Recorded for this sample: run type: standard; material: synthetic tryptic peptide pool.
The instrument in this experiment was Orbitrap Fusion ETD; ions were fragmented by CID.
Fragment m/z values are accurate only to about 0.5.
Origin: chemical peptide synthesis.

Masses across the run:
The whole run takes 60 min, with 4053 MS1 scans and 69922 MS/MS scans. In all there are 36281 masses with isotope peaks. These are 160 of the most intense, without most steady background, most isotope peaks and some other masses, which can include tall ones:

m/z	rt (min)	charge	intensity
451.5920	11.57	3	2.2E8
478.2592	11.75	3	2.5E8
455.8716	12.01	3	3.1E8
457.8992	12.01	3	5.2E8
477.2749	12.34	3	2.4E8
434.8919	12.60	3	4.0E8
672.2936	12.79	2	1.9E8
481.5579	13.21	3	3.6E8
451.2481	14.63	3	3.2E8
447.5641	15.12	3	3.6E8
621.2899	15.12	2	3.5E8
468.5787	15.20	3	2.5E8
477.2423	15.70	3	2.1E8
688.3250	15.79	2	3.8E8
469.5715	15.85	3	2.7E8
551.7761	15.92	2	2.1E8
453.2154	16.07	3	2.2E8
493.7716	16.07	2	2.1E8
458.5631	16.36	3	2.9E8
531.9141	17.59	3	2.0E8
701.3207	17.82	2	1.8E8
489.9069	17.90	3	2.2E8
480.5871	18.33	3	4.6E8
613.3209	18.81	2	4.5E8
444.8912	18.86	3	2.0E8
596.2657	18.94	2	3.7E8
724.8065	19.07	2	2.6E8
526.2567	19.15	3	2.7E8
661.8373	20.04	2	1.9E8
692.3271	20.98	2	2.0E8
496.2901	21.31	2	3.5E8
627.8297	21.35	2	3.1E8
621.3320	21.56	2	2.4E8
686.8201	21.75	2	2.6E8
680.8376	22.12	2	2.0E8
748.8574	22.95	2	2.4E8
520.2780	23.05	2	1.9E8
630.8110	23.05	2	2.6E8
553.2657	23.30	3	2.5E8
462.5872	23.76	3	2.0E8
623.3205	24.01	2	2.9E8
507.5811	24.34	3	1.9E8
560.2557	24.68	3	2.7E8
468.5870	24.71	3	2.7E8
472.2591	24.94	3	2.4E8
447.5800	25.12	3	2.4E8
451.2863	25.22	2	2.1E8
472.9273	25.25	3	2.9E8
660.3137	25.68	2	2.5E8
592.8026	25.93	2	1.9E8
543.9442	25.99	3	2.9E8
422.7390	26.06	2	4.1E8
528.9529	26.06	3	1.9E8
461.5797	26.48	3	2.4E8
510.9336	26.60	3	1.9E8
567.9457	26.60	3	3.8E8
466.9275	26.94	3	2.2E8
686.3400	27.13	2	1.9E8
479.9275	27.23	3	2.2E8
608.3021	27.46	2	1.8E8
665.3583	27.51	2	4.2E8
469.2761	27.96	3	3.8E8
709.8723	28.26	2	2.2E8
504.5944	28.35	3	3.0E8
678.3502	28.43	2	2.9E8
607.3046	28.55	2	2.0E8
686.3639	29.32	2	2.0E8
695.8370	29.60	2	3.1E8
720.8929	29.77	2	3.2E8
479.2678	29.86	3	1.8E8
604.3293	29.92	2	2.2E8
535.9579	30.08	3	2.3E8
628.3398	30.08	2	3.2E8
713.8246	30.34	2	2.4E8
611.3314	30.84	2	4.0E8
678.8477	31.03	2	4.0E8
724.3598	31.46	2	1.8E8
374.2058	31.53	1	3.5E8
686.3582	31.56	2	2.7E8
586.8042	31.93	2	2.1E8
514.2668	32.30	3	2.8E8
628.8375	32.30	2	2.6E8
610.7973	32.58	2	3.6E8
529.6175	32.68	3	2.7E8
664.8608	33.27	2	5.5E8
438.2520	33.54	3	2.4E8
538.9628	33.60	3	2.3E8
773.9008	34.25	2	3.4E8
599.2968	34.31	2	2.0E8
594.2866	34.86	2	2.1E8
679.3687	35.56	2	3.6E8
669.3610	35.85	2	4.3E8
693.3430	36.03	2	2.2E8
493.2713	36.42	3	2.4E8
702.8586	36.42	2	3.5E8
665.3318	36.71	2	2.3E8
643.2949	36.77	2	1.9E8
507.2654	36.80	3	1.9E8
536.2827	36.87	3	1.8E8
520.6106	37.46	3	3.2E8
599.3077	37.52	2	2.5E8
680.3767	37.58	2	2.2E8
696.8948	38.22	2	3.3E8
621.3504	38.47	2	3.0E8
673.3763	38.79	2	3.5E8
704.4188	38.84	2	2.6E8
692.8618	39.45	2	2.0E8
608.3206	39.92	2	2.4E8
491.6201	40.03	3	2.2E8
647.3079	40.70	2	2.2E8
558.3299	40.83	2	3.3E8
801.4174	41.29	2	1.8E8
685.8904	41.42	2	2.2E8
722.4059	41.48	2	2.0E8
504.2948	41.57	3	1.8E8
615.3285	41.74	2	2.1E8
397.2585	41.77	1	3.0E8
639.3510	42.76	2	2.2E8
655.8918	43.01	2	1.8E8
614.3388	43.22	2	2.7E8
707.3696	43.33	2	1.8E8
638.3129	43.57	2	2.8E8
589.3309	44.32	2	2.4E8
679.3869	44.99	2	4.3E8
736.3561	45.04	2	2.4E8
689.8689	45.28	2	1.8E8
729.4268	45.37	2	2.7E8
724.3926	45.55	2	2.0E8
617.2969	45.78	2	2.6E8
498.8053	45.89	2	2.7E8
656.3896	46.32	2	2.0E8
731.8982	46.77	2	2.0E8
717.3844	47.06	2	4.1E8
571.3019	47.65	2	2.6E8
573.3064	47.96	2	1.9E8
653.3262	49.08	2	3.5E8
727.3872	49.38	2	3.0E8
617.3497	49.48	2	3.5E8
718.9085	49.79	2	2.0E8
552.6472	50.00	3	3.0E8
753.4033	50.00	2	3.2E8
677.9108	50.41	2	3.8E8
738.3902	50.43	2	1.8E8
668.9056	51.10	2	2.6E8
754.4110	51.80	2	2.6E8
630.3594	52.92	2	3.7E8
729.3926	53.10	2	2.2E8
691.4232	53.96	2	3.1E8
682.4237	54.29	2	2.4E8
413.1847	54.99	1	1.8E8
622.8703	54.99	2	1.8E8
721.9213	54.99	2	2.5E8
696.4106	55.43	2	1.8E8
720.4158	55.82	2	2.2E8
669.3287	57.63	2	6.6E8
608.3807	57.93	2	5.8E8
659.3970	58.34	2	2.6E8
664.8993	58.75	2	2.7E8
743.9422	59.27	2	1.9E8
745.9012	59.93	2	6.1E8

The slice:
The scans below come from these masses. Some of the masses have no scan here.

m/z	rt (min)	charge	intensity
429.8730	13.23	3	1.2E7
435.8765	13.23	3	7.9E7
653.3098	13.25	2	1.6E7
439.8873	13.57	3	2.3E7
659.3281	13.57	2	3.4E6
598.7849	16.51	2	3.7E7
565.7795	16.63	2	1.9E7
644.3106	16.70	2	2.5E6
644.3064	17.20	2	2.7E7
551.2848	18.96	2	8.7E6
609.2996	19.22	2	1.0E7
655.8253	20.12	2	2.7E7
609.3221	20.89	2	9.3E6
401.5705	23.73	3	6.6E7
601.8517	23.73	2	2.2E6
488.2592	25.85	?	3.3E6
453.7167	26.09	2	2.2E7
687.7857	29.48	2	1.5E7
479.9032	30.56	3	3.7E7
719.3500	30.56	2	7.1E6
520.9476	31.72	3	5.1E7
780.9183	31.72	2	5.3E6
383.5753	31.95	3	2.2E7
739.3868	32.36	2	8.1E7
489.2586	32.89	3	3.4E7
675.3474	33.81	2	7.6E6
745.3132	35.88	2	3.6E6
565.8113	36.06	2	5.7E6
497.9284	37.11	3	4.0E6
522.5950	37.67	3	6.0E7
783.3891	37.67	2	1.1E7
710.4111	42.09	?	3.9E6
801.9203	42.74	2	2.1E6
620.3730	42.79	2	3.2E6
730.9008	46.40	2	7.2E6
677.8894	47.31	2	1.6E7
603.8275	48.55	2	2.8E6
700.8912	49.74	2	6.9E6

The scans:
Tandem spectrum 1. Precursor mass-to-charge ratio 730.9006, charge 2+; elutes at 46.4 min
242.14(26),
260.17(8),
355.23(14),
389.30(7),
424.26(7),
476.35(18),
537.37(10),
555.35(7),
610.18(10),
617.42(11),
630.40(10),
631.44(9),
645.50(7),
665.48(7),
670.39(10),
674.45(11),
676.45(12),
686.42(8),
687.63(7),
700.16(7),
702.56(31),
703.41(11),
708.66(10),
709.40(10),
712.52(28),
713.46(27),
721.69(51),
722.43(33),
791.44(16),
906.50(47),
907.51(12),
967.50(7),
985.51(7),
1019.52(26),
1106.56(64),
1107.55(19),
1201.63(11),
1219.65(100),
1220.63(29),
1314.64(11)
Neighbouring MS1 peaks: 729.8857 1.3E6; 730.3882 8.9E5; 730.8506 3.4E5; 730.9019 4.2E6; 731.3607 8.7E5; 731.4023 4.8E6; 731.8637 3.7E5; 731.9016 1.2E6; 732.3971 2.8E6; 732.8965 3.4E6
Peak annotations: b2 at 242.14 | y2 at 260.17 | b3 at 355.23 | y3 at 389.30 | b4-H2O at 424.26 | y4 at 476.35 | b5-H2O at 537.37 | b5 at 555.35 | y12-H2O^2 at 665.48 | b6 at 670.39 | y12^2 at 674.45 | y6 at 676.45 | p-H2O^2 at 721.69 | y7 at 791.44 | y8 at 906.50 | y8 M+1 at 907.51 | b9-H2O at 967.50 | b9 at 985.51 | y9 at 1019.52 | y10 at 1106.56 | y10 M+1 at 1107.55 | b11 at 1201.63 | y11 at 1219.65 | y11 M+1 at 1220.63 | b12 at 1314.64
Proposed peptides:
  LQLSLDDSISEIK (prob. 0.99)

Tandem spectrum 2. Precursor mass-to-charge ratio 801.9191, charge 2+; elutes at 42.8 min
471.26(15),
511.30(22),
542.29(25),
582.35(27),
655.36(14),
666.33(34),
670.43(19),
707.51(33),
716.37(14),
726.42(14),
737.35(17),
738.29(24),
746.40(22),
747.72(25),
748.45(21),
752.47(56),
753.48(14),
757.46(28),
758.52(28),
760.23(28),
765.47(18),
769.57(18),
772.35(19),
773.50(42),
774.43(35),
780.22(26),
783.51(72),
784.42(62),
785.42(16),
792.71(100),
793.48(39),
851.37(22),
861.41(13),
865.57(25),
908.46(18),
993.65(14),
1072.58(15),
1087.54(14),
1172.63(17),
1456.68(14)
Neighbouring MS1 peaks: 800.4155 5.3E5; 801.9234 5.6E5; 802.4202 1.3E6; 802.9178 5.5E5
Peak annotations: y4 at 511.30 | y5 at 582.35 | y12^2 at 707.51 | b5 at 738.29 | y7 at 752.47 | y7 M+1 at 753.48 | p-H2O^2 at 792.71 | b6 at 851.37 | y8 at 865.57 | b7 at 908.46 | y9 at 993.65 | b12 at 1456.68
Proposed peptides:
  [Acetyl]-FYEQQLGLAHQVK (prob. 0.85)
  another sequence or form (prob. 0.15)

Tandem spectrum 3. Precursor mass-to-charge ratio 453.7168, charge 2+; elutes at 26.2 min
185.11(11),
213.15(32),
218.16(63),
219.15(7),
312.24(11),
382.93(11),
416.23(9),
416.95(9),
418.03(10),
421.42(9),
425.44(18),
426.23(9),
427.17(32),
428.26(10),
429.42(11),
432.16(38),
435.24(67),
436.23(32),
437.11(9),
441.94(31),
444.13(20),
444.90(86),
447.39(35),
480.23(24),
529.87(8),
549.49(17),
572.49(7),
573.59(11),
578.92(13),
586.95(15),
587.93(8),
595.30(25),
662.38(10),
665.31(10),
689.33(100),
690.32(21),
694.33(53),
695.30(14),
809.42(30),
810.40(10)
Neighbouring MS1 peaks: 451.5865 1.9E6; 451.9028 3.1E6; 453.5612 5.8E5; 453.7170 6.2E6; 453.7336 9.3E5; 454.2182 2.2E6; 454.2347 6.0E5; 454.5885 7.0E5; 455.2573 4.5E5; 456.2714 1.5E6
Peak annotations: a2 at 185.11 | b2 at 213.15 | y2 at 218.16 | b3 at 312.24 | b4 at 427.17 | b4 M+1 at 428.26 | p-H2O^2 at 444.90 | y4 at 480.23 | y5 at 595.30 | b6 at 689.33 | b6 M+1 at 690.32 | y6 at 694.33 | y6 M+1 at 695.30 | y7 at 809.42 | y7 M+1 at 810.40
Proposed peptides:
  PDVDFDAK (prob. 0.99)

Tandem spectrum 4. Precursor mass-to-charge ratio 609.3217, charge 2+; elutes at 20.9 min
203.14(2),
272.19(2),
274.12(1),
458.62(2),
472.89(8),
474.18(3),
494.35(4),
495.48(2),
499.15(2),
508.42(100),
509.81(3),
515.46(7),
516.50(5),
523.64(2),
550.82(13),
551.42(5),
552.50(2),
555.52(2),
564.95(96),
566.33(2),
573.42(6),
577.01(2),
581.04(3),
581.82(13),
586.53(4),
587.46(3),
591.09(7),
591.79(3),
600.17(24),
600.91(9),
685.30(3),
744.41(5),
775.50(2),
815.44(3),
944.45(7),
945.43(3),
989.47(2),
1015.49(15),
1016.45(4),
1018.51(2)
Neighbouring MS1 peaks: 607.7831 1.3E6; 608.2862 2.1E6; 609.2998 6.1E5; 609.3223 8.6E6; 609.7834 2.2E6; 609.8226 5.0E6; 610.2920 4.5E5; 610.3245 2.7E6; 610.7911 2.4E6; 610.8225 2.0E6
Peak annotations: y2 at 203.14 | y3 at 274.12 | b9^2 at 472.89 | y5 at 474.18 | b10^2 at 508.42 | y11-H2O^2 at 550.82 | b11^2 at 564.95 | p-H2O^2 at 600.17 | b7 at 744.41 | b8 at 815.44 | b9 at 944.45 | b9 M+1 at 945.43 | b10 at 1015.49 | b10 M+1 at 1016.45
Proposed peptides:
  VAVHHAEAEALA (prob. 0.80)
  another sequence or form (prob. 0.20)

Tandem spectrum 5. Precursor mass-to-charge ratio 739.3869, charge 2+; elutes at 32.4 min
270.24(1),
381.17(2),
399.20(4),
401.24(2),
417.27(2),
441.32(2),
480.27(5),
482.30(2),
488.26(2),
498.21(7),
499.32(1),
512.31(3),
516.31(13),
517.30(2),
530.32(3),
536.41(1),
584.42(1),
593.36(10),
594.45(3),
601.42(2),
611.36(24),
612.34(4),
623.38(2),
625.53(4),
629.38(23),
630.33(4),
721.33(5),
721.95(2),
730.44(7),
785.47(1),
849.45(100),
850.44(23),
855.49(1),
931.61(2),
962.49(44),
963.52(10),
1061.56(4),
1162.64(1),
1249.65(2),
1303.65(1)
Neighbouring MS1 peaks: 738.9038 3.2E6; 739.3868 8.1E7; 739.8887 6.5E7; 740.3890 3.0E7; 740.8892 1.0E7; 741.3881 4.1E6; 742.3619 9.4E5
Peak annotations: b4-H2O at 399.20 | a5 at 488.26 | b5-H2O at 498.21 | b5-H2O M+1 at 499.32 | b5 at 516.31 | b5 M+1 at 517.30 | y4 at 536.41 | b6-H2O at 611.36 | b6-H2O M+1 at 612.34 | y5 at 623.38 | y11^2 at 625.53 | b6 at 629.38 | b6 M+1 at 630.33 | p-H2O^2 at 730.44 | y7 at 849.45 | y7 M+1 at 850.44 | b8 at 855.49 | y8 at 962.49 | y8 M+1 at 963.52 | y9 at 1061.56 | b12 at 1303.65
Proposed peptides:
  VESTVIPESTIM[Oxidation]R (prob. 0.99)

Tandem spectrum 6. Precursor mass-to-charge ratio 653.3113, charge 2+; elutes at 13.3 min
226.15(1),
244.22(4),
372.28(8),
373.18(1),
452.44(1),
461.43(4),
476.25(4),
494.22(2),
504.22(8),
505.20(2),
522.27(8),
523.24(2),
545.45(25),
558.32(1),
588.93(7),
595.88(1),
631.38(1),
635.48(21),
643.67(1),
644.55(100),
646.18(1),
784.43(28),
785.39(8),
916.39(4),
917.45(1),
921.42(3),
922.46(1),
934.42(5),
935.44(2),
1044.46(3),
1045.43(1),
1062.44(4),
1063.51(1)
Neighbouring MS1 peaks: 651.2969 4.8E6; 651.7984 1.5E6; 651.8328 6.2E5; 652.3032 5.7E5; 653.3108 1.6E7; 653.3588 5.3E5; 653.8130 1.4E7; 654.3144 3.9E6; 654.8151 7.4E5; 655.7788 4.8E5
Peak annotations: y2 at 244.22 | y4 at 372.28 | y4 M+1 at 373.18 | y9^2 at 461.43 | b5-H2O at 504.22 | b5-H2O M+1 at 505.20 | b5 at 522.27 | b5 M+1 at 523.24 | y11^2 at 545.45 | y12^2 at 588.93 | p-H2O^2 at 644.55 | y8 at 784.43 | y8 M+1 at 785.39 | b9-H2O at 916.39 | b9-H2O M+1 at 917.45 | y9 at 921.42 | y9 M+1 at 922.46 | b9 at 934.42 | b9 M+1 at 935.44 | b11-H2O at 1044.46 | b11-H2O M+1 at 1045.43 | b11 at 1062.44 | b11 M+1 at 1063.51
Proposed peptides:
  ESPAHPEADGAPK (prob. 0.99)

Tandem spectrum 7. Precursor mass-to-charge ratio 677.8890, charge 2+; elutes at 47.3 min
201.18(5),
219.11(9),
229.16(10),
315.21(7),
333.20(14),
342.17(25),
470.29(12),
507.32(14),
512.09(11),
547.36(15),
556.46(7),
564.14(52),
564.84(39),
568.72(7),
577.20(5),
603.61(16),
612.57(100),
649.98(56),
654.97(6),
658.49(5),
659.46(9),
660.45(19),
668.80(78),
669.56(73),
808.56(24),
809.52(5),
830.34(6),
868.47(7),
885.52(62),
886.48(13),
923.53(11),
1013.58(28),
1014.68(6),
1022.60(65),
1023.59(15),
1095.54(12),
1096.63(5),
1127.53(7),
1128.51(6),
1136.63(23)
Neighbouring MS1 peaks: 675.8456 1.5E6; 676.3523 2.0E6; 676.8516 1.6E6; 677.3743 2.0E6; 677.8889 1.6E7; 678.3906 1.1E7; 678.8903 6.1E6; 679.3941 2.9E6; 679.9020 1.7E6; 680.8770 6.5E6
Peak annotations: y2 at 219.11 | b2 at 229.16 | y3-H2O at 315.21 | y3 at 333.20 | b3 at 342.17 | b4 at 470.29 | y9^2 at 507.32 | b9^2 at 512.09 | y5 at 547.36 | y10^2 at 564.14 | b11^2 at 612.57 | p-H2O^2 at 668.80 | b7 at 808.56 | b7 M+1 at 809.52 | y8-NH3 at 868.47 | y8 at 885.52 | y8 M+1 at 886.48 | b8 at 923.53 | y9 at 1013.58 | y9 M+1 at 1014.68 | b9 at 1022.60 | b9 M+1 at 1023.59 | b10 at 1136.63
Proposed peptides:
  DLLKPIQDVNSL (prob. 0.99)

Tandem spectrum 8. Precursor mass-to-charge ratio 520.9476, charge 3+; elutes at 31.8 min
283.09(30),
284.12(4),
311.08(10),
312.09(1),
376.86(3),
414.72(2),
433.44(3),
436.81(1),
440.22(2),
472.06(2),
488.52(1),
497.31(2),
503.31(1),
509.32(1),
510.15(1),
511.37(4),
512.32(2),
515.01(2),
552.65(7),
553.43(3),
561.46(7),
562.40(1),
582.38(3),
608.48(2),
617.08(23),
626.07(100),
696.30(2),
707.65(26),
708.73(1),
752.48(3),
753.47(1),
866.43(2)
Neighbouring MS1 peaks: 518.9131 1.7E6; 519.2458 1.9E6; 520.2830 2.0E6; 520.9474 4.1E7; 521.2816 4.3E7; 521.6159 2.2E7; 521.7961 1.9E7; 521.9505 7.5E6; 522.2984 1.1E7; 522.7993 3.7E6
Against scan 2, the neutral mass is about 42.00 Da lighter. Recurring here: scan 2's y4, y5, y7 and y12^2. Shifted by that mass: that scan's b5 to 696.30, b7 to 866.43.
Peak annotations: a2 at 283.09 | b2 at 311.08 | y7^2 at 376.86 | y8^2 at 433.44 | b3 at 440.22 | y9^2 at 497.31 | y4 at 511.37 | p-H2O^3 at 515.01 | y10^2 at 561.46 | y5 at 582.38 | y11-H2O^2 at 617.08 | y11^2 at 626.07 | b5 at 696.30 | y12^2 at 707.65 | y7 at 752.48 | y7 M+1 at 753.47 | b7 at 866.43
Proposed peptides:
  FYEQQLGLAHQVK (prob. 0.99)

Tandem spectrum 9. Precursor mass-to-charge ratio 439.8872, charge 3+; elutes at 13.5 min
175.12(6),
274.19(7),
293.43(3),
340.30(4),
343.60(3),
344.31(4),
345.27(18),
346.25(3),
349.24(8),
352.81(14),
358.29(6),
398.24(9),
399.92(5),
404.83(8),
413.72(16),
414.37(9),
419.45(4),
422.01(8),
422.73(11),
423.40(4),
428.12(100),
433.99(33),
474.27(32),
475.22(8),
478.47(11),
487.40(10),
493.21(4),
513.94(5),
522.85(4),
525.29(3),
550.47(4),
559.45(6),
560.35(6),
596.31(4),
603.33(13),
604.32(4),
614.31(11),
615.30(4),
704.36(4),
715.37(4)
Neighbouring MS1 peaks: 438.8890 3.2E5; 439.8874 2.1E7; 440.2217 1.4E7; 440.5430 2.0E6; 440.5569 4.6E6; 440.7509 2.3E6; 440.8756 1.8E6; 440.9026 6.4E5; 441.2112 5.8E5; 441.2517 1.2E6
Peak annotations: y1 at 175.12 | y2 at 274.19 | y3 at 345.27 | b7-H2O^2 at 349.24 | y6^2 at 352.81 | b7^2 at 358.29 | b8-H2O^2 at 413.72 | b8^2 at 422.73 | p-H2O^3 at 433.99 | y4 at 474.27 | y4 M+1 at 475.22 | b9-H2O^2 at 478.47 | b9^2 at 487.40 | b10^2 at 522.85 | b5-H2O at 525.29 | y10^2 at 559.45 | b6-H2O at 596.31 | y5 at 603.33 | y5 M+1 at 604.32 | b6 at 614.31 | b6 M+1 at 615.30 | y6 at 704.36 | b7 at 715.37
Proposed peptides:
  AEREGATEEAVR (prob. 0.99)

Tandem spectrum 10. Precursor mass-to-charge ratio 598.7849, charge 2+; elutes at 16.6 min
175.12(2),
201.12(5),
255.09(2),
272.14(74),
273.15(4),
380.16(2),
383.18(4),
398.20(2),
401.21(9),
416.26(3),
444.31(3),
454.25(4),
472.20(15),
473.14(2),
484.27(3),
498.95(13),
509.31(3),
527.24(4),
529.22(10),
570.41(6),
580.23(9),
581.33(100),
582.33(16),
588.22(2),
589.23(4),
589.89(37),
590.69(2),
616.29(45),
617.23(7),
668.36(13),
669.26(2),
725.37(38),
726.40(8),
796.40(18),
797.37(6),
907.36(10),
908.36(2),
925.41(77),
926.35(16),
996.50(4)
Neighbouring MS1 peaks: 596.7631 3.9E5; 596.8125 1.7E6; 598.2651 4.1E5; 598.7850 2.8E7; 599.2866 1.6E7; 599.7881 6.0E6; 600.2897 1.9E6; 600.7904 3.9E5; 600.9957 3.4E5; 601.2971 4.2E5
Peak annotations: b2 at 201.12 | b3-NH3 at 255.09 | b3 at 272.14 | b4-H2O at 383.18 | b4 at 401.21 | a5 at 444.31 | b5-H2O at 454.25 | b5 at 472.20 | b5 M+1 at 473.14 | y4 at 484.27 | y10^2 at 498.95 | b6 at 529.22 | y5 at 581.33 | y5 M+1 at 582.33 | a7 at 588.22 | p-H2O^2 at 589.89 | b7 at 616.29 | b7 M+1 at 617.23 | y6 at 668.36 | y6 M+1 at 669.26 | y7 at 725.37 | y7 M+1 at 726.40 | y8 at 796.40 | y8 M+1 at 797.37 | y9-H2O at 907.36 | y9 at 925.41 | y9 M+1 at 926.35 | y10 at 996.50
Proposed peptides:
  AEAEAGSPRPDP (prob. 0.99)

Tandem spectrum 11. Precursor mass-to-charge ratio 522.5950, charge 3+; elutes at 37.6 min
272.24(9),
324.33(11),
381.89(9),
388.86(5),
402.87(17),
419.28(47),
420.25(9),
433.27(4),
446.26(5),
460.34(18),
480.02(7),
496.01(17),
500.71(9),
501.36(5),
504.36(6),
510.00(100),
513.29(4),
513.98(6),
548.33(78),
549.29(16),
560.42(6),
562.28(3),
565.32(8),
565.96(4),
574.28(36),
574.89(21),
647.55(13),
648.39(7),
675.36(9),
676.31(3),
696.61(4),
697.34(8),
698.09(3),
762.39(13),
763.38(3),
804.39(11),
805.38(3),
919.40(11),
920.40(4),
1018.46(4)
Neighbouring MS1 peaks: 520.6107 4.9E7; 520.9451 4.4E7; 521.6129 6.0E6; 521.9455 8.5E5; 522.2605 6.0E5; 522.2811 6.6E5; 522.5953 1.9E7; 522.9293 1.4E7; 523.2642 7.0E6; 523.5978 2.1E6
Peak annotations: y2 at 272.24 | y5^2 at 324.33 | y6^2 at 381.89 | b6^2 at 402.87 | y3 at 419.28 | y3 M+1 at 420.25 | b3 at 433.27 | y7^2 at 446.26 | b7^2 at 460.34 | b8-H2O^2 at 500.71 | b8^2 at 510.00 | y4 at 548.33 | y4 M+1 at 549.29 | b4 at 562.28 | b9-H2O^2 at 565.32 | b9^2 at 574.28 | y5 or b10^2 at 647.55 | b5 at 675.36 | b5 M+1 at 676.31 | b11^2 at 696.61 | y6 at 762.39 | y6 M+1 at 763.38 | b6 at 804.39 | b6 M+1 at 805.38 | b7 at 919.40 | b7 M+1 at 920.40 | b8 at 1018.46
Proposed peptides:
  FREEIEDVEFPR (prob. 0.99)

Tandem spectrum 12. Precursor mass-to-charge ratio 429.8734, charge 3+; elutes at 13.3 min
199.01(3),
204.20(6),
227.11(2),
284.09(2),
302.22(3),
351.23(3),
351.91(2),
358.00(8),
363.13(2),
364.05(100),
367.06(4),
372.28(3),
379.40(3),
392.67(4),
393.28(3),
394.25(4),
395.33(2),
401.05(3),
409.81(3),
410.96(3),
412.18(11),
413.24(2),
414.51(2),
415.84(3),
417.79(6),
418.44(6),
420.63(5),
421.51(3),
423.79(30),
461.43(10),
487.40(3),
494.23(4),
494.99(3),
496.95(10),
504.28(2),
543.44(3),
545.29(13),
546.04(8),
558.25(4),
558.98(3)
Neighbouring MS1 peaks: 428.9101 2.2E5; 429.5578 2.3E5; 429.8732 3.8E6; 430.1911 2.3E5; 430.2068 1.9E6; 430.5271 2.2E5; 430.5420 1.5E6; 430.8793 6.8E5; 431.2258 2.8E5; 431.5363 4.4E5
Peak annotations: b2 at 199.01 | y11^3 at 364.05 | b4 at 367.06 | y4 at 372.28 | p-H2O^3 at 423.79 | y9^2 at 461.43 | y10^2 at 496.95 | b5 at 504.28 | y11^2 at 545.29 | y6 at 558.25
Proposed peptides:
  ES[Dehydrated]PAHPEADGAPK (prob. 0.50)
  E[Dehydrated]SPAHPEADGAPK (prob. 0.40)

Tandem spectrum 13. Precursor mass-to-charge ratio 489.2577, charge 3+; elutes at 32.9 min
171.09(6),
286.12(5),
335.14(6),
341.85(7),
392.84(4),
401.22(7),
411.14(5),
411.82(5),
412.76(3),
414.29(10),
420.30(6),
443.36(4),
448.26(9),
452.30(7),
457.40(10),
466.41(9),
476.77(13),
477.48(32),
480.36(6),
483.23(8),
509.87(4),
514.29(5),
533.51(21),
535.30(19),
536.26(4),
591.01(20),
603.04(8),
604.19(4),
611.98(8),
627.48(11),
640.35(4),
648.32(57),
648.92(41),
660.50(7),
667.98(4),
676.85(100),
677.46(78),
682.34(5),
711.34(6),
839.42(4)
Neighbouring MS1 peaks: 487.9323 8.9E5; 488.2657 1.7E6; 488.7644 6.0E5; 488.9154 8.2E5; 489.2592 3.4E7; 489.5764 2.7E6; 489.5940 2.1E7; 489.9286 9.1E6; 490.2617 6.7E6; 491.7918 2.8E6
Peak annotations: b2 at 171.09 | b3 at 286.12 | b4 at 401.22 | y4 at 414.29 | y7^2 at 420.30 | y8^2 at 476.77 | p-H2O^3 at 483.23 | b5 at 514.29 | y9^2 at 533.51 | y10^2 at 591.01 | b6 at 627.48 | y11^2 at 648.32 | b12^2 at 660.50 | y12^2 at 676.85 | y6 at 711.34 | y7 at 839.42
Proposed peptides:
  LGDDLLQC[Carbamidomethyl]HPAVK (prob. 0.99)

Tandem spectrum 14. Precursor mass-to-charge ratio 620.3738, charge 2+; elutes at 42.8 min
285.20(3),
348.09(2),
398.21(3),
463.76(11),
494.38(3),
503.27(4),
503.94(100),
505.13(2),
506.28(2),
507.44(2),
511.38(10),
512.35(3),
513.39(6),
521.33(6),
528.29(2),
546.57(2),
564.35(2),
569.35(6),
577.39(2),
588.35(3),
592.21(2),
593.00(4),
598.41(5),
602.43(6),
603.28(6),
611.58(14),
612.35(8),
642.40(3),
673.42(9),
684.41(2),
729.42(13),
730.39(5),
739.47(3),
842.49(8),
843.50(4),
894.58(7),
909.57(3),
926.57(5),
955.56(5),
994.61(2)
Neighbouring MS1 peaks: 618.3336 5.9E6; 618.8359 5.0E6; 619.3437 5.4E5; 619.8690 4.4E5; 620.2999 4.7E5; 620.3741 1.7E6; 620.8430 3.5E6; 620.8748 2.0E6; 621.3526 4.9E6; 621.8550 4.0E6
Peak annotations: b3 at 285.20 | b5-NH3 at 494.38 | b5 at 511.38 | b5 M+1 at 512.35 | y5 at 513.39 | b6 at 598.41 | p-H2O^2 at 611.58 | y6 at 642.40 | y7 at 729.42 | y7 M+1 at 730.39 | y8 at 842.49 | y8 M+1 at 843.50 | y9 at 955.56 | b10 at 994.61
Proposed peptides:
  GNILLSEPGLVK (prob. 0.99)

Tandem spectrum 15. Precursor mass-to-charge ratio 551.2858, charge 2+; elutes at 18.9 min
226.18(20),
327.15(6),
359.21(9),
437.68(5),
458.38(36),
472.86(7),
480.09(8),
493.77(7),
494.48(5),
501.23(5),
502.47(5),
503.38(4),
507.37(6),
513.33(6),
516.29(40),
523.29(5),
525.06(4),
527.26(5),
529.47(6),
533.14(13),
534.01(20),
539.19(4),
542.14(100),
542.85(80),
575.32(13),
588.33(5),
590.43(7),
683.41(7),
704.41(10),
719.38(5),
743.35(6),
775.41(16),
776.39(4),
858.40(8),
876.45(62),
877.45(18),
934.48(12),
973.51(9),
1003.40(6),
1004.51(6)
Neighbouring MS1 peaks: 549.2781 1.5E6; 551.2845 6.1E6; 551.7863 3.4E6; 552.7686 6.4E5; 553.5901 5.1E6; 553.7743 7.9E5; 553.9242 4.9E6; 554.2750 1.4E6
Peak annotations: b2 at 226.18 | b3 at 327.15 | y3 at 359.21 | y9-H2O^2 at 493.77 | b5 at 527.26 | p-H2O^2 at 542.14 | y5 at 575.32 | y6 at 704.41 | b7 at 743.35 | y7 at 775.41 | y7 M+1 at 776.39 | y8-H2O at 858.40 | y8 at 876.45 | y8 M+1 at 877.45
Proposed peptides:
  PQTAETDAIR (prob. 0.99)

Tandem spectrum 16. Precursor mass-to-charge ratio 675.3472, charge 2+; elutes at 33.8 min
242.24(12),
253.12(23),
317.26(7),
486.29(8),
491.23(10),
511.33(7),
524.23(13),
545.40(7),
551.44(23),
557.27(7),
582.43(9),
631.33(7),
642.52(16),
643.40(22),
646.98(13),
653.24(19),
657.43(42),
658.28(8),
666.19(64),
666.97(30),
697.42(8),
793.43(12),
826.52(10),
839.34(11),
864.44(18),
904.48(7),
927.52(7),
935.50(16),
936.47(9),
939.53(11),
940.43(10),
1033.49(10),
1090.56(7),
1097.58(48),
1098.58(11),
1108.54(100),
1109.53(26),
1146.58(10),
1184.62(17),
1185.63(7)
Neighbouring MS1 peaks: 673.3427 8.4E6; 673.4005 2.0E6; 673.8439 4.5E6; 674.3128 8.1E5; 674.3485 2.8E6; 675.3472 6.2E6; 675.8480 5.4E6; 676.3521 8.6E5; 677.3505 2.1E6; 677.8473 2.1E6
Peak annotations: b2 at 242.24 | y2 at 253.12 | b5 at 511.33 | y5 at 524.23 | y6 at 653.24 | p-H2O^2 at 666.19 | b6 at 697.42 | b7 at 826.52 | y7 at 839.34 | b8 at 927.52 | y8 at 940.43 | y10-H2O at 1090.56 | b10 at 1097.58 | b10 M+1 at 1098.58 | y10 at 1108.54 | y10 M+1 at 1109.53 | b11 at 1184.62 | b11 M+1 at 1185.63
Proposed peptides:
  IKPATWETGISM[Oxidation] (prob. 0.99)

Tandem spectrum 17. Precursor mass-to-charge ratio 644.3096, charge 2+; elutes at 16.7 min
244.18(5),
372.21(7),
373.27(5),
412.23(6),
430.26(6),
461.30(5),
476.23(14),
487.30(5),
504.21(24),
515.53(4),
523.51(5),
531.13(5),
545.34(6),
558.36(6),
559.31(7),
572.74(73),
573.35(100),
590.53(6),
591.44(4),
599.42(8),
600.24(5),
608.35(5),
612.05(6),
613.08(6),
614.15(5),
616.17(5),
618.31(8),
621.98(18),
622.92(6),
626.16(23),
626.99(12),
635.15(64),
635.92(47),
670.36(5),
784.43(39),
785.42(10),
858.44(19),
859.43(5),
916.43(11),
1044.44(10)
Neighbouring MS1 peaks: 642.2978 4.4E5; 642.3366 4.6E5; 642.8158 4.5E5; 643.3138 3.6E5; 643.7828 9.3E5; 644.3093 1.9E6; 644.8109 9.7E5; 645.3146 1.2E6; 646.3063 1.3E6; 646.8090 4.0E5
Peak annotations: y2 at 244.18 | y4 at 372.21 | y9^2 at 461.30 | a5 at 476.23 | y5 at 487.30 | b5 at 504.21 | y11^2 at 545.34 | y6 at 558.36 | p-H2O^2 at 635.15 | y7-NH3 at 670.36 | y8 at 784.43 | y8 M+1 at 785.42 | b9 at 916.43 | b11 at 1044.44
Proposed peptides:
  ES[Dehydrated]PAHPEADGAPK (prob. 0.50)
  E[Dehydrated]SPAHPEADGAPK (prob. 0.40)

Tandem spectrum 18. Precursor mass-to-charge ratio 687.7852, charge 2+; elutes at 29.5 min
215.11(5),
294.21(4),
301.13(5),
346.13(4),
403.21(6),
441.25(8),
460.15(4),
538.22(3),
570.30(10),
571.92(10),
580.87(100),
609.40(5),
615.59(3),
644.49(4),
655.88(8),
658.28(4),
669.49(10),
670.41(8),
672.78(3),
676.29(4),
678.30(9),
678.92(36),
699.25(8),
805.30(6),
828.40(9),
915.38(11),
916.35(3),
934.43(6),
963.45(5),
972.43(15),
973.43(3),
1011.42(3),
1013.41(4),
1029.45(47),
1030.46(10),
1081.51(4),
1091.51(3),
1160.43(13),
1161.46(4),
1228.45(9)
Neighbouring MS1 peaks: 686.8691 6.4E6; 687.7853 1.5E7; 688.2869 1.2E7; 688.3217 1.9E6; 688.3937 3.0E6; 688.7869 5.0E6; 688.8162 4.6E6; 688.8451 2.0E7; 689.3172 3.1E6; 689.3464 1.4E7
Peak annotations: b2 at 215.11 | y2 at 294.21 | b3 at 346.13 | b4 at 403.21 | y3 at 441.25 | b5 at 460.15 | y4 at 570.30 | y10-H2O^2 at 571.92 | y10^2 at 580.87 | b7-H2O at 658.28 | b7 at 676.29 | p-H2O^2 at 678.92 | y5 at 699.25 | b8 at 805.30 | y6 at 828.40 | y7 at 915.38 | b9 at 934.43 | y8 at 972.43 | y8 M+1 at 973.43 | y9-H2O at 1011.42 | y9 at 1029.45 | y9 M+1 at 1030.46 | b10 at 1081.51 | y10 at 1160.43 | y10 M+1 at 1161.46 | b11 at 1228.45
Proposed peptides:
  DVMGGSEEEFM[Oxidation]K (prob. 0.99)

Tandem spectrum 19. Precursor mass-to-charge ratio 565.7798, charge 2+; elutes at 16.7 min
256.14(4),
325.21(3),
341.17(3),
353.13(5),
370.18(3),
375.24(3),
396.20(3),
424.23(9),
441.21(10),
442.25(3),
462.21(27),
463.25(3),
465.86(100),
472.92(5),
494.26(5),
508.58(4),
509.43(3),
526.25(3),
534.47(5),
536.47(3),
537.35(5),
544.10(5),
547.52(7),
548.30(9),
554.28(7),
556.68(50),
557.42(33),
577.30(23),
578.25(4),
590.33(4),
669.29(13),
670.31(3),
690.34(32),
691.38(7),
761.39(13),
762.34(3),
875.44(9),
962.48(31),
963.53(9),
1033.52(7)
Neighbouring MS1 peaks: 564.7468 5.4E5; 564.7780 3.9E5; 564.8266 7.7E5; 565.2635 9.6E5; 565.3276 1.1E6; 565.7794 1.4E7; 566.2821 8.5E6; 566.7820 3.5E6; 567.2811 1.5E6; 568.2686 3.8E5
Peak annotations: b3 at 256.14 | b4-NH3 at 353.13 | b4 at 370.18 | b5-NH3 at 424.23 | b5 at 441.21 | b5 M+1 at 442.25 | y4 at 462.21 | y4 M+1 at 463.25 | b6-NH3 at 537.35 | b6 at 554.28 | p-H2O^2 at 556.68 | y5 at 577.30 | y5 M+1 at 578.25 | b7 at 669.29 | b7 M+1 at 670.31 | y6 at 690.34 | y6 M+1 at 691.38 | y7 at 761.39 | y7 M+1 at 762.34 | y8 at 875.44 | y9 at 962.48 | y9 M+1 at 963.53 | y10 at 1033.52
Proposed peptides:
  PASNAIDGTER (prob. 0.99)

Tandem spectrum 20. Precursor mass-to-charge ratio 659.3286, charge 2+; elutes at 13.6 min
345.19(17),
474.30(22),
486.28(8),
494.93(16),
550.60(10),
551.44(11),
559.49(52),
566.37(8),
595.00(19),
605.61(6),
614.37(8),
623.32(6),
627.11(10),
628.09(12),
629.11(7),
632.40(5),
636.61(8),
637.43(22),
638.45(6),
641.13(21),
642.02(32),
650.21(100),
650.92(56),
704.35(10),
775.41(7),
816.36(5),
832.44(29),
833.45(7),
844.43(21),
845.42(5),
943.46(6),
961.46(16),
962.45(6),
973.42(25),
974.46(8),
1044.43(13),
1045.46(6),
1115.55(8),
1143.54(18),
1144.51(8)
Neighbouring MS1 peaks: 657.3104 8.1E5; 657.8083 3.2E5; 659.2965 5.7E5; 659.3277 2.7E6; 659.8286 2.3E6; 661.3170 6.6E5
The same neutral mass as scan 9, at another charge and at about the same time. Recurring here: that scan's b6, y3, y4, y6 and y10^2.
Peak annotations: y3 at 345.19 | y4 at 474.30 | b4 at 486.28 | y10^2 at 559.49 | b6 at 614.37 | p-H2O^2 at 650.21 | y6 at 704.35 | y7 at 775.41 | a8 at 816.36 | y8 at 832.44 | y8 M+1 at 833.45 | b8 at 844.43 | b8 M+1 at 845.42 | y9-H2O at 943.46 | y9 at 961.46 | y9 M+1 at 962.45 | b9 at 973.42 | b9 M+1 at 974.46 | b10 at 1044.43 | b10 M+1 at 1045.46 | a11 at 1115.55 | b11 at 1143.54 | b11 M+1 at 1144.51
Proposed peptides:
  AEREGATEEAVR (prob. 0.99)

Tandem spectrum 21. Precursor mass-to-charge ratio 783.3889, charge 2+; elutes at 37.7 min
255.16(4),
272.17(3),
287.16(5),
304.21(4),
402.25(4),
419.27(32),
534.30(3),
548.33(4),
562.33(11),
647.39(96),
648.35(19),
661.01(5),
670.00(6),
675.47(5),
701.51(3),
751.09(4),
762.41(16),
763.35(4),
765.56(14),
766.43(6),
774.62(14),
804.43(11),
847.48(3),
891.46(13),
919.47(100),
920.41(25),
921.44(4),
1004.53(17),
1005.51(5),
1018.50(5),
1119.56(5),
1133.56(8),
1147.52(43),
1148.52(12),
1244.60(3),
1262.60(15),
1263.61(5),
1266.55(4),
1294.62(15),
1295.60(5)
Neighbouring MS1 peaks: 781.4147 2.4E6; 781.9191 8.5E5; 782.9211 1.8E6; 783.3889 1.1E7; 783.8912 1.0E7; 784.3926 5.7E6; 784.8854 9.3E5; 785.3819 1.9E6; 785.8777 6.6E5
The same neutral mass as scan 11, in a different charge state and at about the same time. The peaks in common include that scan's b5, b6, b7, b8, y2, y3, y4 and y6.
Peak annotations: y2-NH3 at 255.16 | y2 at 272.17 | b2-NH3 at 287.16 | b2 at 304.21 | y3-NH3 at 402.25 | y3 at 419.27 | a4 at 534.30 | y4 at 548.33 | b4 at 562.33 | y5 at 647.39 | y5 M+1 at 648.35 | b5 at 675.47 | y6 at 762.41 | y6 M+1 at 763.35 | p-H2O^2 at 774.62 | b6 at 804.43 | y7 at 891.46 | b7 at 919.47 | b7 M+1 at 920.41 | y8 at 1004.53 | y8 M+1 at 1005.51 | b8 at 1018.50 | a9 at 1119.56 | y9 at 1133.56 | b9 at 1147.52 | b9 M+1 at 1148.52 | y10-H2O at 1244.60 | y10 at 1262.60 | y10 M+1 at 1263.61 | a10 at 1266.55 | b10 at 1294.62 | b10 M+1 at 1295.60
Proposed peptides:
  FREEIEDVEFPR (prob. 0.99)

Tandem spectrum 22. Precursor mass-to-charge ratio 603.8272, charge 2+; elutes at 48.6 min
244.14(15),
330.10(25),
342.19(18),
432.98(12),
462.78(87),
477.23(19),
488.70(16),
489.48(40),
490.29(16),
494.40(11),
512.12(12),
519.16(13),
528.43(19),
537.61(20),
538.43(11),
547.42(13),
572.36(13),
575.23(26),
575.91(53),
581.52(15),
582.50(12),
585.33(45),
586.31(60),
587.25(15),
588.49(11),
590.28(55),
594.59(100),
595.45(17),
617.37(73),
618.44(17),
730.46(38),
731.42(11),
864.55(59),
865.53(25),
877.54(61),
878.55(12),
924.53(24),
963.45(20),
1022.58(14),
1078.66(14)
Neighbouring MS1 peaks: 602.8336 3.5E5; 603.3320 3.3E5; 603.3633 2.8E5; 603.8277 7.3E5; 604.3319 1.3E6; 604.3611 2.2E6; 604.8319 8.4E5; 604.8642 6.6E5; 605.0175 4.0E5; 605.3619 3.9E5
Peak annotations: y2 at 244.14 | b3 at 330.10 | b4 at 477.23 | b5-H2O at 572.36 | b5 at 590.28 | p-H2O^2 at 594.59 | y5 at 617.37 | y5 M+1 at 618.44 | y6 at 730.46 | y6 M+1 at 731.42 | y7 at 877.54 | y7 M+1 at 878.55 | b8 at 963.45
Proposed peptides:
  DDVFIPLYPK (prob. 0.99)

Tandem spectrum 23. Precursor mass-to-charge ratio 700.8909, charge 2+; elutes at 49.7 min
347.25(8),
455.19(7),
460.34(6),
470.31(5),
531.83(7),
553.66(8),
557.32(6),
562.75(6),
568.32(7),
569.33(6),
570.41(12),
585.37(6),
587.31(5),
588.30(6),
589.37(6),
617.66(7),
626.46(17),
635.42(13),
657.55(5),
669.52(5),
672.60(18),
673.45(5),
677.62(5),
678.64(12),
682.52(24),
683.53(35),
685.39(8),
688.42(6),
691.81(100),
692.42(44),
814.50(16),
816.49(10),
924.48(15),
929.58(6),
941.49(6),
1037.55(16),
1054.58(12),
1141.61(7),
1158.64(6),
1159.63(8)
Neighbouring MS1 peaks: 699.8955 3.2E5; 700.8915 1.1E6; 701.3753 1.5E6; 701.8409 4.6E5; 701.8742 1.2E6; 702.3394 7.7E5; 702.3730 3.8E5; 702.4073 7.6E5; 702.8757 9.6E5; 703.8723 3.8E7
Peak annotations: y3 at 347.25 | b4-NH3 at 455.19 | y4 at 460.34 | a5 at 557.32 | b5-NH3 at 568.32 | b5 at 585.37 | y5 at 589.37 | b11-H2O^2 at 626.46 | b11^2 at 635.42 | a6 at 685.39 | y6 at 688.42 | p-H2O^2 at 691.81 | y7 at 816.49 | b8-NH3 at 924.48 | y8 at 929.58 | b8 at 941.49 | b9-NH3 at 1037.55 | b9 at 1054.58 | y10 at 1159.63
Proposed peptides:
  QLDDLKVELSQL (prob. 0.99)

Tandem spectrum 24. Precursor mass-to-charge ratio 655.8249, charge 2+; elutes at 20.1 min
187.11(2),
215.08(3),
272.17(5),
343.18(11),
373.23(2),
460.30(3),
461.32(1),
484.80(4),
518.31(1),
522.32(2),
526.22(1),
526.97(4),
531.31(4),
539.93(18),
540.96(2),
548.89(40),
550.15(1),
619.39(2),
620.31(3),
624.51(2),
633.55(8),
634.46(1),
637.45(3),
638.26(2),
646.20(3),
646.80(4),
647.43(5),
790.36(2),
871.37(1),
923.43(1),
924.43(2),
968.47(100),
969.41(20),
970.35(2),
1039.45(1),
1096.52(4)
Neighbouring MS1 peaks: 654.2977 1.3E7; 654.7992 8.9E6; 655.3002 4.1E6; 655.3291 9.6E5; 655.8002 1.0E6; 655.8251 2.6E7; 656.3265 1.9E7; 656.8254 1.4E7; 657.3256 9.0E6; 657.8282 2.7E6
Peak annotations: a2 at 187.11 | b2 at 215.08 | y2 at 272.17 | b3 at 343.18 | y3 at 373.23 | y4 at 460.30 | y4 M+1 at 461.32 | y10^2 at 484.80 | y5 at 531.31 | y11-H2O^2 at 539.93 | y11^2 at 548.89 | p-H2O^2 at 646.80 | y10 at 968.47 | y10 M+1 at 969.41 | b11 at 1039.45 | y11 at 1096.52
Proposed peptides:
  TLQPGD[Dehydrated]GEASTPR (prob. 0.55)
  TLQPGDGE[Dehydrated]ASTPR (prob. 0.30)
  another sequence or form (prob. 0.15)

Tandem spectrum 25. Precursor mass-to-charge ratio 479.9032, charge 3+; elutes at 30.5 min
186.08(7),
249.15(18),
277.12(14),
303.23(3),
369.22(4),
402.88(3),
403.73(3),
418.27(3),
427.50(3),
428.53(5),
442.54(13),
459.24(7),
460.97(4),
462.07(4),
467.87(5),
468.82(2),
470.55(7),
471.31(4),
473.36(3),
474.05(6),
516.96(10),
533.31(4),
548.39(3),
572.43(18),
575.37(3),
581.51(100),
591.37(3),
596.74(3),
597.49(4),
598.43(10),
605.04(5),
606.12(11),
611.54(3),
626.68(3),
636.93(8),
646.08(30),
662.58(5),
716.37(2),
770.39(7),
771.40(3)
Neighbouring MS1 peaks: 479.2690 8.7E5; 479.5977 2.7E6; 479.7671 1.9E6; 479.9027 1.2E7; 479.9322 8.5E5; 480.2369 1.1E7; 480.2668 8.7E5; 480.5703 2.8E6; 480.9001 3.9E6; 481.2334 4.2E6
Peak annotations: a2 at 249.15 | b2 at 277.12 | y2 at 303.23 | y7^2 at 402.88 | y3 at 418.27 | y8^2 at 459.24 | y9^2 at 516.96 | y4 at 533.31 | y10-H2O^2 at 572.43 | y10^2 at 581.51 | y11-H2O^2 at 636.93
Proposed peptides:
  FEEDLTGIDDRK (prob. 0.99)

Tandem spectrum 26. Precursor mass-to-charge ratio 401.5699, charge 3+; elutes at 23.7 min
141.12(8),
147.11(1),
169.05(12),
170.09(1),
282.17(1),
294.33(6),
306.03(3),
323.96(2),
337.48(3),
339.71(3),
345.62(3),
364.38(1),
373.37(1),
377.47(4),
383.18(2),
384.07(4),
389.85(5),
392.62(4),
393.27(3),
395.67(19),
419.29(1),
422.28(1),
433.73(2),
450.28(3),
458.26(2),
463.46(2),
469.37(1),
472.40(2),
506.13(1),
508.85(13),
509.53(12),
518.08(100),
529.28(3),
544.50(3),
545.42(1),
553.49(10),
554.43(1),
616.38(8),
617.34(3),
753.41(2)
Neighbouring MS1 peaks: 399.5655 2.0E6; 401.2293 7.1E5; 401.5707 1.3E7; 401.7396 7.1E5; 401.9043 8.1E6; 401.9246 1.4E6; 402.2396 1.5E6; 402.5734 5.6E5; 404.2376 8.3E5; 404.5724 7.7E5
Peak annotations: a2 at 141.12 | b2 at 169.05 | b6^2 at 294.33 | y7^2 at 377.47 | p-H2O^3 at 395.67 | b5 at 450.28 | y4 at 458.26 | b10^2 at 472.40 | y10-H2O^2 at 508.85 | y10-NH3^2 at 509.53 | y10^2 at 518.08 | y5 at 529.28 | y11-H2O^2 at 544.50 | y11^2 at 553.49 | y6 at 616.38 | y6 M+1 at 617.34 | y7 at 753.41
Proposed peptides:
  PAPAIHSAPTIK (prob. 0.99)

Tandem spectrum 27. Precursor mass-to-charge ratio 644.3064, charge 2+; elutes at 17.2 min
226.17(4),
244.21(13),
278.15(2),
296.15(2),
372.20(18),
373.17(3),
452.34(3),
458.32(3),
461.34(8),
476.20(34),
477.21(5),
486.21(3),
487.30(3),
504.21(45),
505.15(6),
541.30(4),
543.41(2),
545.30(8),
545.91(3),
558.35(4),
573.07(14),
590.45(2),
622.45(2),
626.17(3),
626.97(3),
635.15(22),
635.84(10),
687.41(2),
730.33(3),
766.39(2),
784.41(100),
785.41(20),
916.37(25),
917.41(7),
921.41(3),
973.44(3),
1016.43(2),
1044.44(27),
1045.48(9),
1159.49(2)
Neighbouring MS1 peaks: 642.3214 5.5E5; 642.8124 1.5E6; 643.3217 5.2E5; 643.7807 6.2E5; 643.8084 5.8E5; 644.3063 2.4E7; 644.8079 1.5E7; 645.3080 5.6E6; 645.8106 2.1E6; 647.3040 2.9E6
Peak annotations: y2-H2O at 226.17 | y2 at 244.21 | b3-H2O at 278.15 | b3 at 296.15 | y4 at 372.20 | y4 M+1 at 373.17 | y9-H2O^2 at 452.34 | y9^2 at 461.34 | a5 at 476.20 | b5-H2O at 486.21 | b5 at 504.21 | b5 M+1 at 505.15 | y6-NH3 at 541.30 | y11^2 at 545.30 | y6 at 558.35 | p-H2O^2 at 635.15 | y7 at 687.41 | b7 at 730.33 | y8-H2O at 766.39 | y8 at 784.41 | y8 M+1 at 785.41 | b9 at 916.37 | b9 M+1 at 917.41 | y9 at 921.41 | b10 at 973.44 | a11 at 1016.43 | b11 at 1044.44 | b11 M+1 at 1045.48
Proposed peptides:
  ES[Dehydrated]PAHPEADGAPK (prob. 0.45)
  E[Dehydrated]SPAHPEADGAPK (prob. 0.45)

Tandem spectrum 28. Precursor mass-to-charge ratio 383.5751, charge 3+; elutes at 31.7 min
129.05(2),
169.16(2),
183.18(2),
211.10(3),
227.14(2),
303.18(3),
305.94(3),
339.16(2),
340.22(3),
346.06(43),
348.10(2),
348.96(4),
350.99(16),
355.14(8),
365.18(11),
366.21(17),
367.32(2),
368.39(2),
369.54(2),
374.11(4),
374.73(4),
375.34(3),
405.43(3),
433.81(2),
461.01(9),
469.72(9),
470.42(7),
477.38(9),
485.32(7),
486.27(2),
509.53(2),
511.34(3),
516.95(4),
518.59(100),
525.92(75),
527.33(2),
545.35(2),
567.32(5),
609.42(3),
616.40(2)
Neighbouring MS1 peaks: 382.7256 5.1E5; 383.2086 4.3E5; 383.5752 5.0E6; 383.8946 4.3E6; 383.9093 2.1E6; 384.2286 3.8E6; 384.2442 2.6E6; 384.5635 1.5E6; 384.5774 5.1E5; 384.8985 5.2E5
Peak annotations: none
Proposed peptides: none found

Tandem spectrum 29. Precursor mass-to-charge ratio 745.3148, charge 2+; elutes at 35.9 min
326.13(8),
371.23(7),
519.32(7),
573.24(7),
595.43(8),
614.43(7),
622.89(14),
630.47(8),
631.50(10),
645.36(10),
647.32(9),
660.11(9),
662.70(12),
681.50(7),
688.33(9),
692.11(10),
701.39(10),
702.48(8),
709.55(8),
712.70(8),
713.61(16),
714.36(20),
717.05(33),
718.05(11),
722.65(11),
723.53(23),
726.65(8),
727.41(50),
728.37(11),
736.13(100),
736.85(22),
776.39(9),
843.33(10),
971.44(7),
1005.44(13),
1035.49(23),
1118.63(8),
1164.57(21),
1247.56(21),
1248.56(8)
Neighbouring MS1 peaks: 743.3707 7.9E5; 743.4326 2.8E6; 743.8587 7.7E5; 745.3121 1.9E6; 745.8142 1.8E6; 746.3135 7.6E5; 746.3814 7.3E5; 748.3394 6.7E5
Peak annotations: y2 at 326.13 | b4 at 519.32 | b5 at 647.32 | y10^2 at 688.33 | y5 at 714.36 | p-H2O^2 at 736.13 | b6 at 776.39 | y6 at 843.33 | y7 at 971.44 | b8 at 1035.49 | y8 at 1118.63 | b9 at 1164.57 | y9 at 1247.56 | y9 M+1 at 1248.56
Proposed peptides:
  NKEFQEC[Carbamidomethyl]VEC[Carbamidomethyl]F (prob. 0.99)

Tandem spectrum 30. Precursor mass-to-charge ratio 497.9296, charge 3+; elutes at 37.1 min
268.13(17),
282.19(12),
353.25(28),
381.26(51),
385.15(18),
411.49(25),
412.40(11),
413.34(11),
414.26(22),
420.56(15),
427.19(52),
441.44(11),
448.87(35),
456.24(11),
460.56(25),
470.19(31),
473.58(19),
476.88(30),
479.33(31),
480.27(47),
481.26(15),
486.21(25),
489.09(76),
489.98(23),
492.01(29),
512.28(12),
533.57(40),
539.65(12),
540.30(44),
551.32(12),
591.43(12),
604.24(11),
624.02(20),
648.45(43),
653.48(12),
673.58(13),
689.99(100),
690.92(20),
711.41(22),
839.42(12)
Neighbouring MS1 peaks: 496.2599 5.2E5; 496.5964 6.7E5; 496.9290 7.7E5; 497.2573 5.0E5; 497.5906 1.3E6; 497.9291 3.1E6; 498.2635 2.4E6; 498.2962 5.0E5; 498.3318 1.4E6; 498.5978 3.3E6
Compared with scan 13, this peptide measures about 26.02 Da heavier. Shared peaks include that scan's y4, y6, y7, y7^2, y8^2, y9^2 and y11^2. Shifted by that mass, divided by the ion's charge: scan 13's b4 to 427.19, b5 to 540.30, b6 to 653.48, b12^2 to 673.58.
Peak annotations: y4 at 414.26 | y7^2 at 420.56 | b4 at 427.19 | y8^2 at 476.88 | p-H2O^3 at 492.01 | a5 at 512.28 | y9^2 at 533.57 | b9^2 at 539.65 | b5 at 540.30 | y5 at 551.32 | b11^2 at 624.02 | y11^2 at 648.45 | b6 at 653.48 | b12^2 at 673.58 | y6 at 711.41 | y7 at 839.42
Proposed peptides:
  [Delta:H(2)C(2)]-LGDDLLQC[Carbamidomethyl]HPAVK (prob. 0.75)
  another sequence or form (prob. 0.25)

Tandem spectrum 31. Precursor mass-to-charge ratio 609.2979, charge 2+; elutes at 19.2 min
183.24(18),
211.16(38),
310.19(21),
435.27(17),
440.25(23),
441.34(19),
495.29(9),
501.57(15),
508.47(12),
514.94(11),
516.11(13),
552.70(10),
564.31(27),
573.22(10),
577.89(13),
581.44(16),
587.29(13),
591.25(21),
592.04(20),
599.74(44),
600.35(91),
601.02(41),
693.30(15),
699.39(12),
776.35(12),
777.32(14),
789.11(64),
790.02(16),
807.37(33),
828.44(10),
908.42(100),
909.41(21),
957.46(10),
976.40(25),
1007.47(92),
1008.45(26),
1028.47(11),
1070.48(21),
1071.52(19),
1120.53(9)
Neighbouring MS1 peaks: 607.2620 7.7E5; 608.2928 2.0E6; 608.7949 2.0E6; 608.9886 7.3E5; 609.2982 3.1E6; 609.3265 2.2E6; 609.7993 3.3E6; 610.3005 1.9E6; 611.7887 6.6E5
Peak annotations: a2 at 183.24 | b2 at 211.16 | b3 at 310.19 | y3 at 435.27 | y8-H2O^2 at 495.29 | y4 at 564.31 | p-H2O^2 at 600.35 | y5 at 693.30 | y6 at 807.37 | y7 at 908.42 | y7 M+1 at 909.41 | y8 at 1007.47 | y8 M+1 at 1008.45 | b9 at 1071.52 | y9 at 1120.53
Proposed peptides:
  PLVTNEEC[Carbamidomethyl]QK (prob. 0.99)

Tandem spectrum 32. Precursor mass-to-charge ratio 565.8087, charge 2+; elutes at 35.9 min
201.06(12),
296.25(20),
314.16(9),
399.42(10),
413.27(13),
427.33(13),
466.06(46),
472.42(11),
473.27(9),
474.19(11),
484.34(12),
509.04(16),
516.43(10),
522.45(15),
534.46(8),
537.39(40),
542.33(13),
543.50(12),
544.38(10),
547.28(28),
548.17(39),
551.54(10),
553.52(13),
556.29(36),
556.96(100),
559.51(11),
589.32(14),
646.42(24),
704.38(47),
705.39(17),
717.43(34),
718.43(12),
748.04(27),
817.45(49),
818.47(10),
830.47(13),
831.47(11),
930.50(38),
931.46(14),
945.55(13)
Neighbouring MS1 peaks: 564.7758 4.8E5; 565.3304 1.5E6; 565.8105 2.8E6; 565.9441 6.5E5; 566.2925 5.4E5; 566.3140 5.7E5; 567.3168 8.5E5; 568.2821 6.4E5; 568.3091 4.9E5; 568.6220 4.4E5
Peak annotations: b2 at 201.06 | b3-H2O at 296.25 | b3 at 314.16 | a4 at 399.42 | b4 at 427.33 | y8^2 at 466.06 | y4 at 474.19 | y9^2 at 516.43 | b5 at 542.33 | p-H2O^2 at 556.96 | y5 at 589.32 | y6 at 704.38 | y6 M+1 at 705.39 | y7 at 817.45 | y7 M+1 at 818.47 | y8 at 930.50 | y8 M+1 at 931.46
Proposed peptides:
  VTILDDGIER (prob. 0.99)

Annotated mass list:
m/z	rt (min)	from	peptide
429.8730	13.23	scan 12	ES[Dehydrated]PAHPEADGAPK (site uncertain)
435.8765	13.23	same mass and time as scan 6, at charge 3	ESPAHPEADGAPK
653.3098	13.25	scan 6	ESPAHPEADGAPK
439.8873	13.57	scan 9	AEREGATEEAVR
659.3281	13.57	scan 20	AEREGATEEAVR
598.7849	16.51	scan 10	AEAEAGSPRPDP
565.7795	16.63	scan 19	PASNAIDGTER
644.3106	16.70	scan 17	ES[Dehydrated]PAHPEADGAPK (site uncertain)
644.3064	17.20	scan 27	ES[Dehydrated]PAHPEADGAPK (site uncertain)
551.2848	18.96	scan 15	PQTAETDAIR
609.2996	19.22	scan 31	PLVTNEEC[Carbamidomethyl]QK
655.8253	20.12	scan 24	TLQPGD[Dehydrated]GEASTPR (site uncertain)
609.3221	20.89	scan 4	VAVHHAEAEALA (uncertain)
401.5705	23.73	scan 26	PAPAIHSAPTIK
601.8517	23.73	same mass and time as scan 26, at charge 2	PAPAIHSAPTIK
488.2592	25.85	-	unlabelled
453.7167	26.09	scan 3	PDVDFDAK
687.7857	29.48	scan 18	DVMGGSEEEFM[Oxidation]K
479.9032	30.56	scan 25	FEEDLTGIDDRK
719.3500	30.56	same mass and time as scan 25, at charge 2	FEEDLTGIDDRK
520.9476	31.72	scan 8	FYEQQLGLAHQVK
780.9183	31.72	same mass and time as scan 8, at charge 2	FYEQQLGLAHQVK
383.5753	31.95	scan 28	unlabelled
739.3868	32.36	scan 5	VESTVIPESTIM[Oxidation]R
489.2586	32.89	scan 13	LGDDLLQC[Carbamidomethyl]HPAVK
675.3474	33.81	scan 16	IKPATWETGISM[Oxidation]
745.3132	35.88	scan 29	NKEFQEC[Carbamidomethyl]VEC[Carbamidomethyl]F
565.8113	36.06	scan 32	VTILDDGIER
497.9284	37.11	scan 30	[Delta:H(2)C(2)]-LGDDLLQC[Carbamidomethyl]HPAVK (uncertain)
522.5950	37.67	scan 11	FREEIEDVEFPR
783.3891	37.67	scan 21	FREEIEDVEFPR
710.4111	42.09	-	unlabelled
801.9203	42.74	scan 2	[Acetyl]-FYEQQLGLAHQVK
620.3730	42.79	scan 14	GNILLSEPGLVK
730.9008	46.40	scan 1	LQLSLDDSISEIK
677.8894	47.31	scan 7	DLLKPIQDVNSL
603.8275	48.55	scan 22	DDVFIPLYPK
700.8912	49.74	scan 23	QLDDLKVELSQL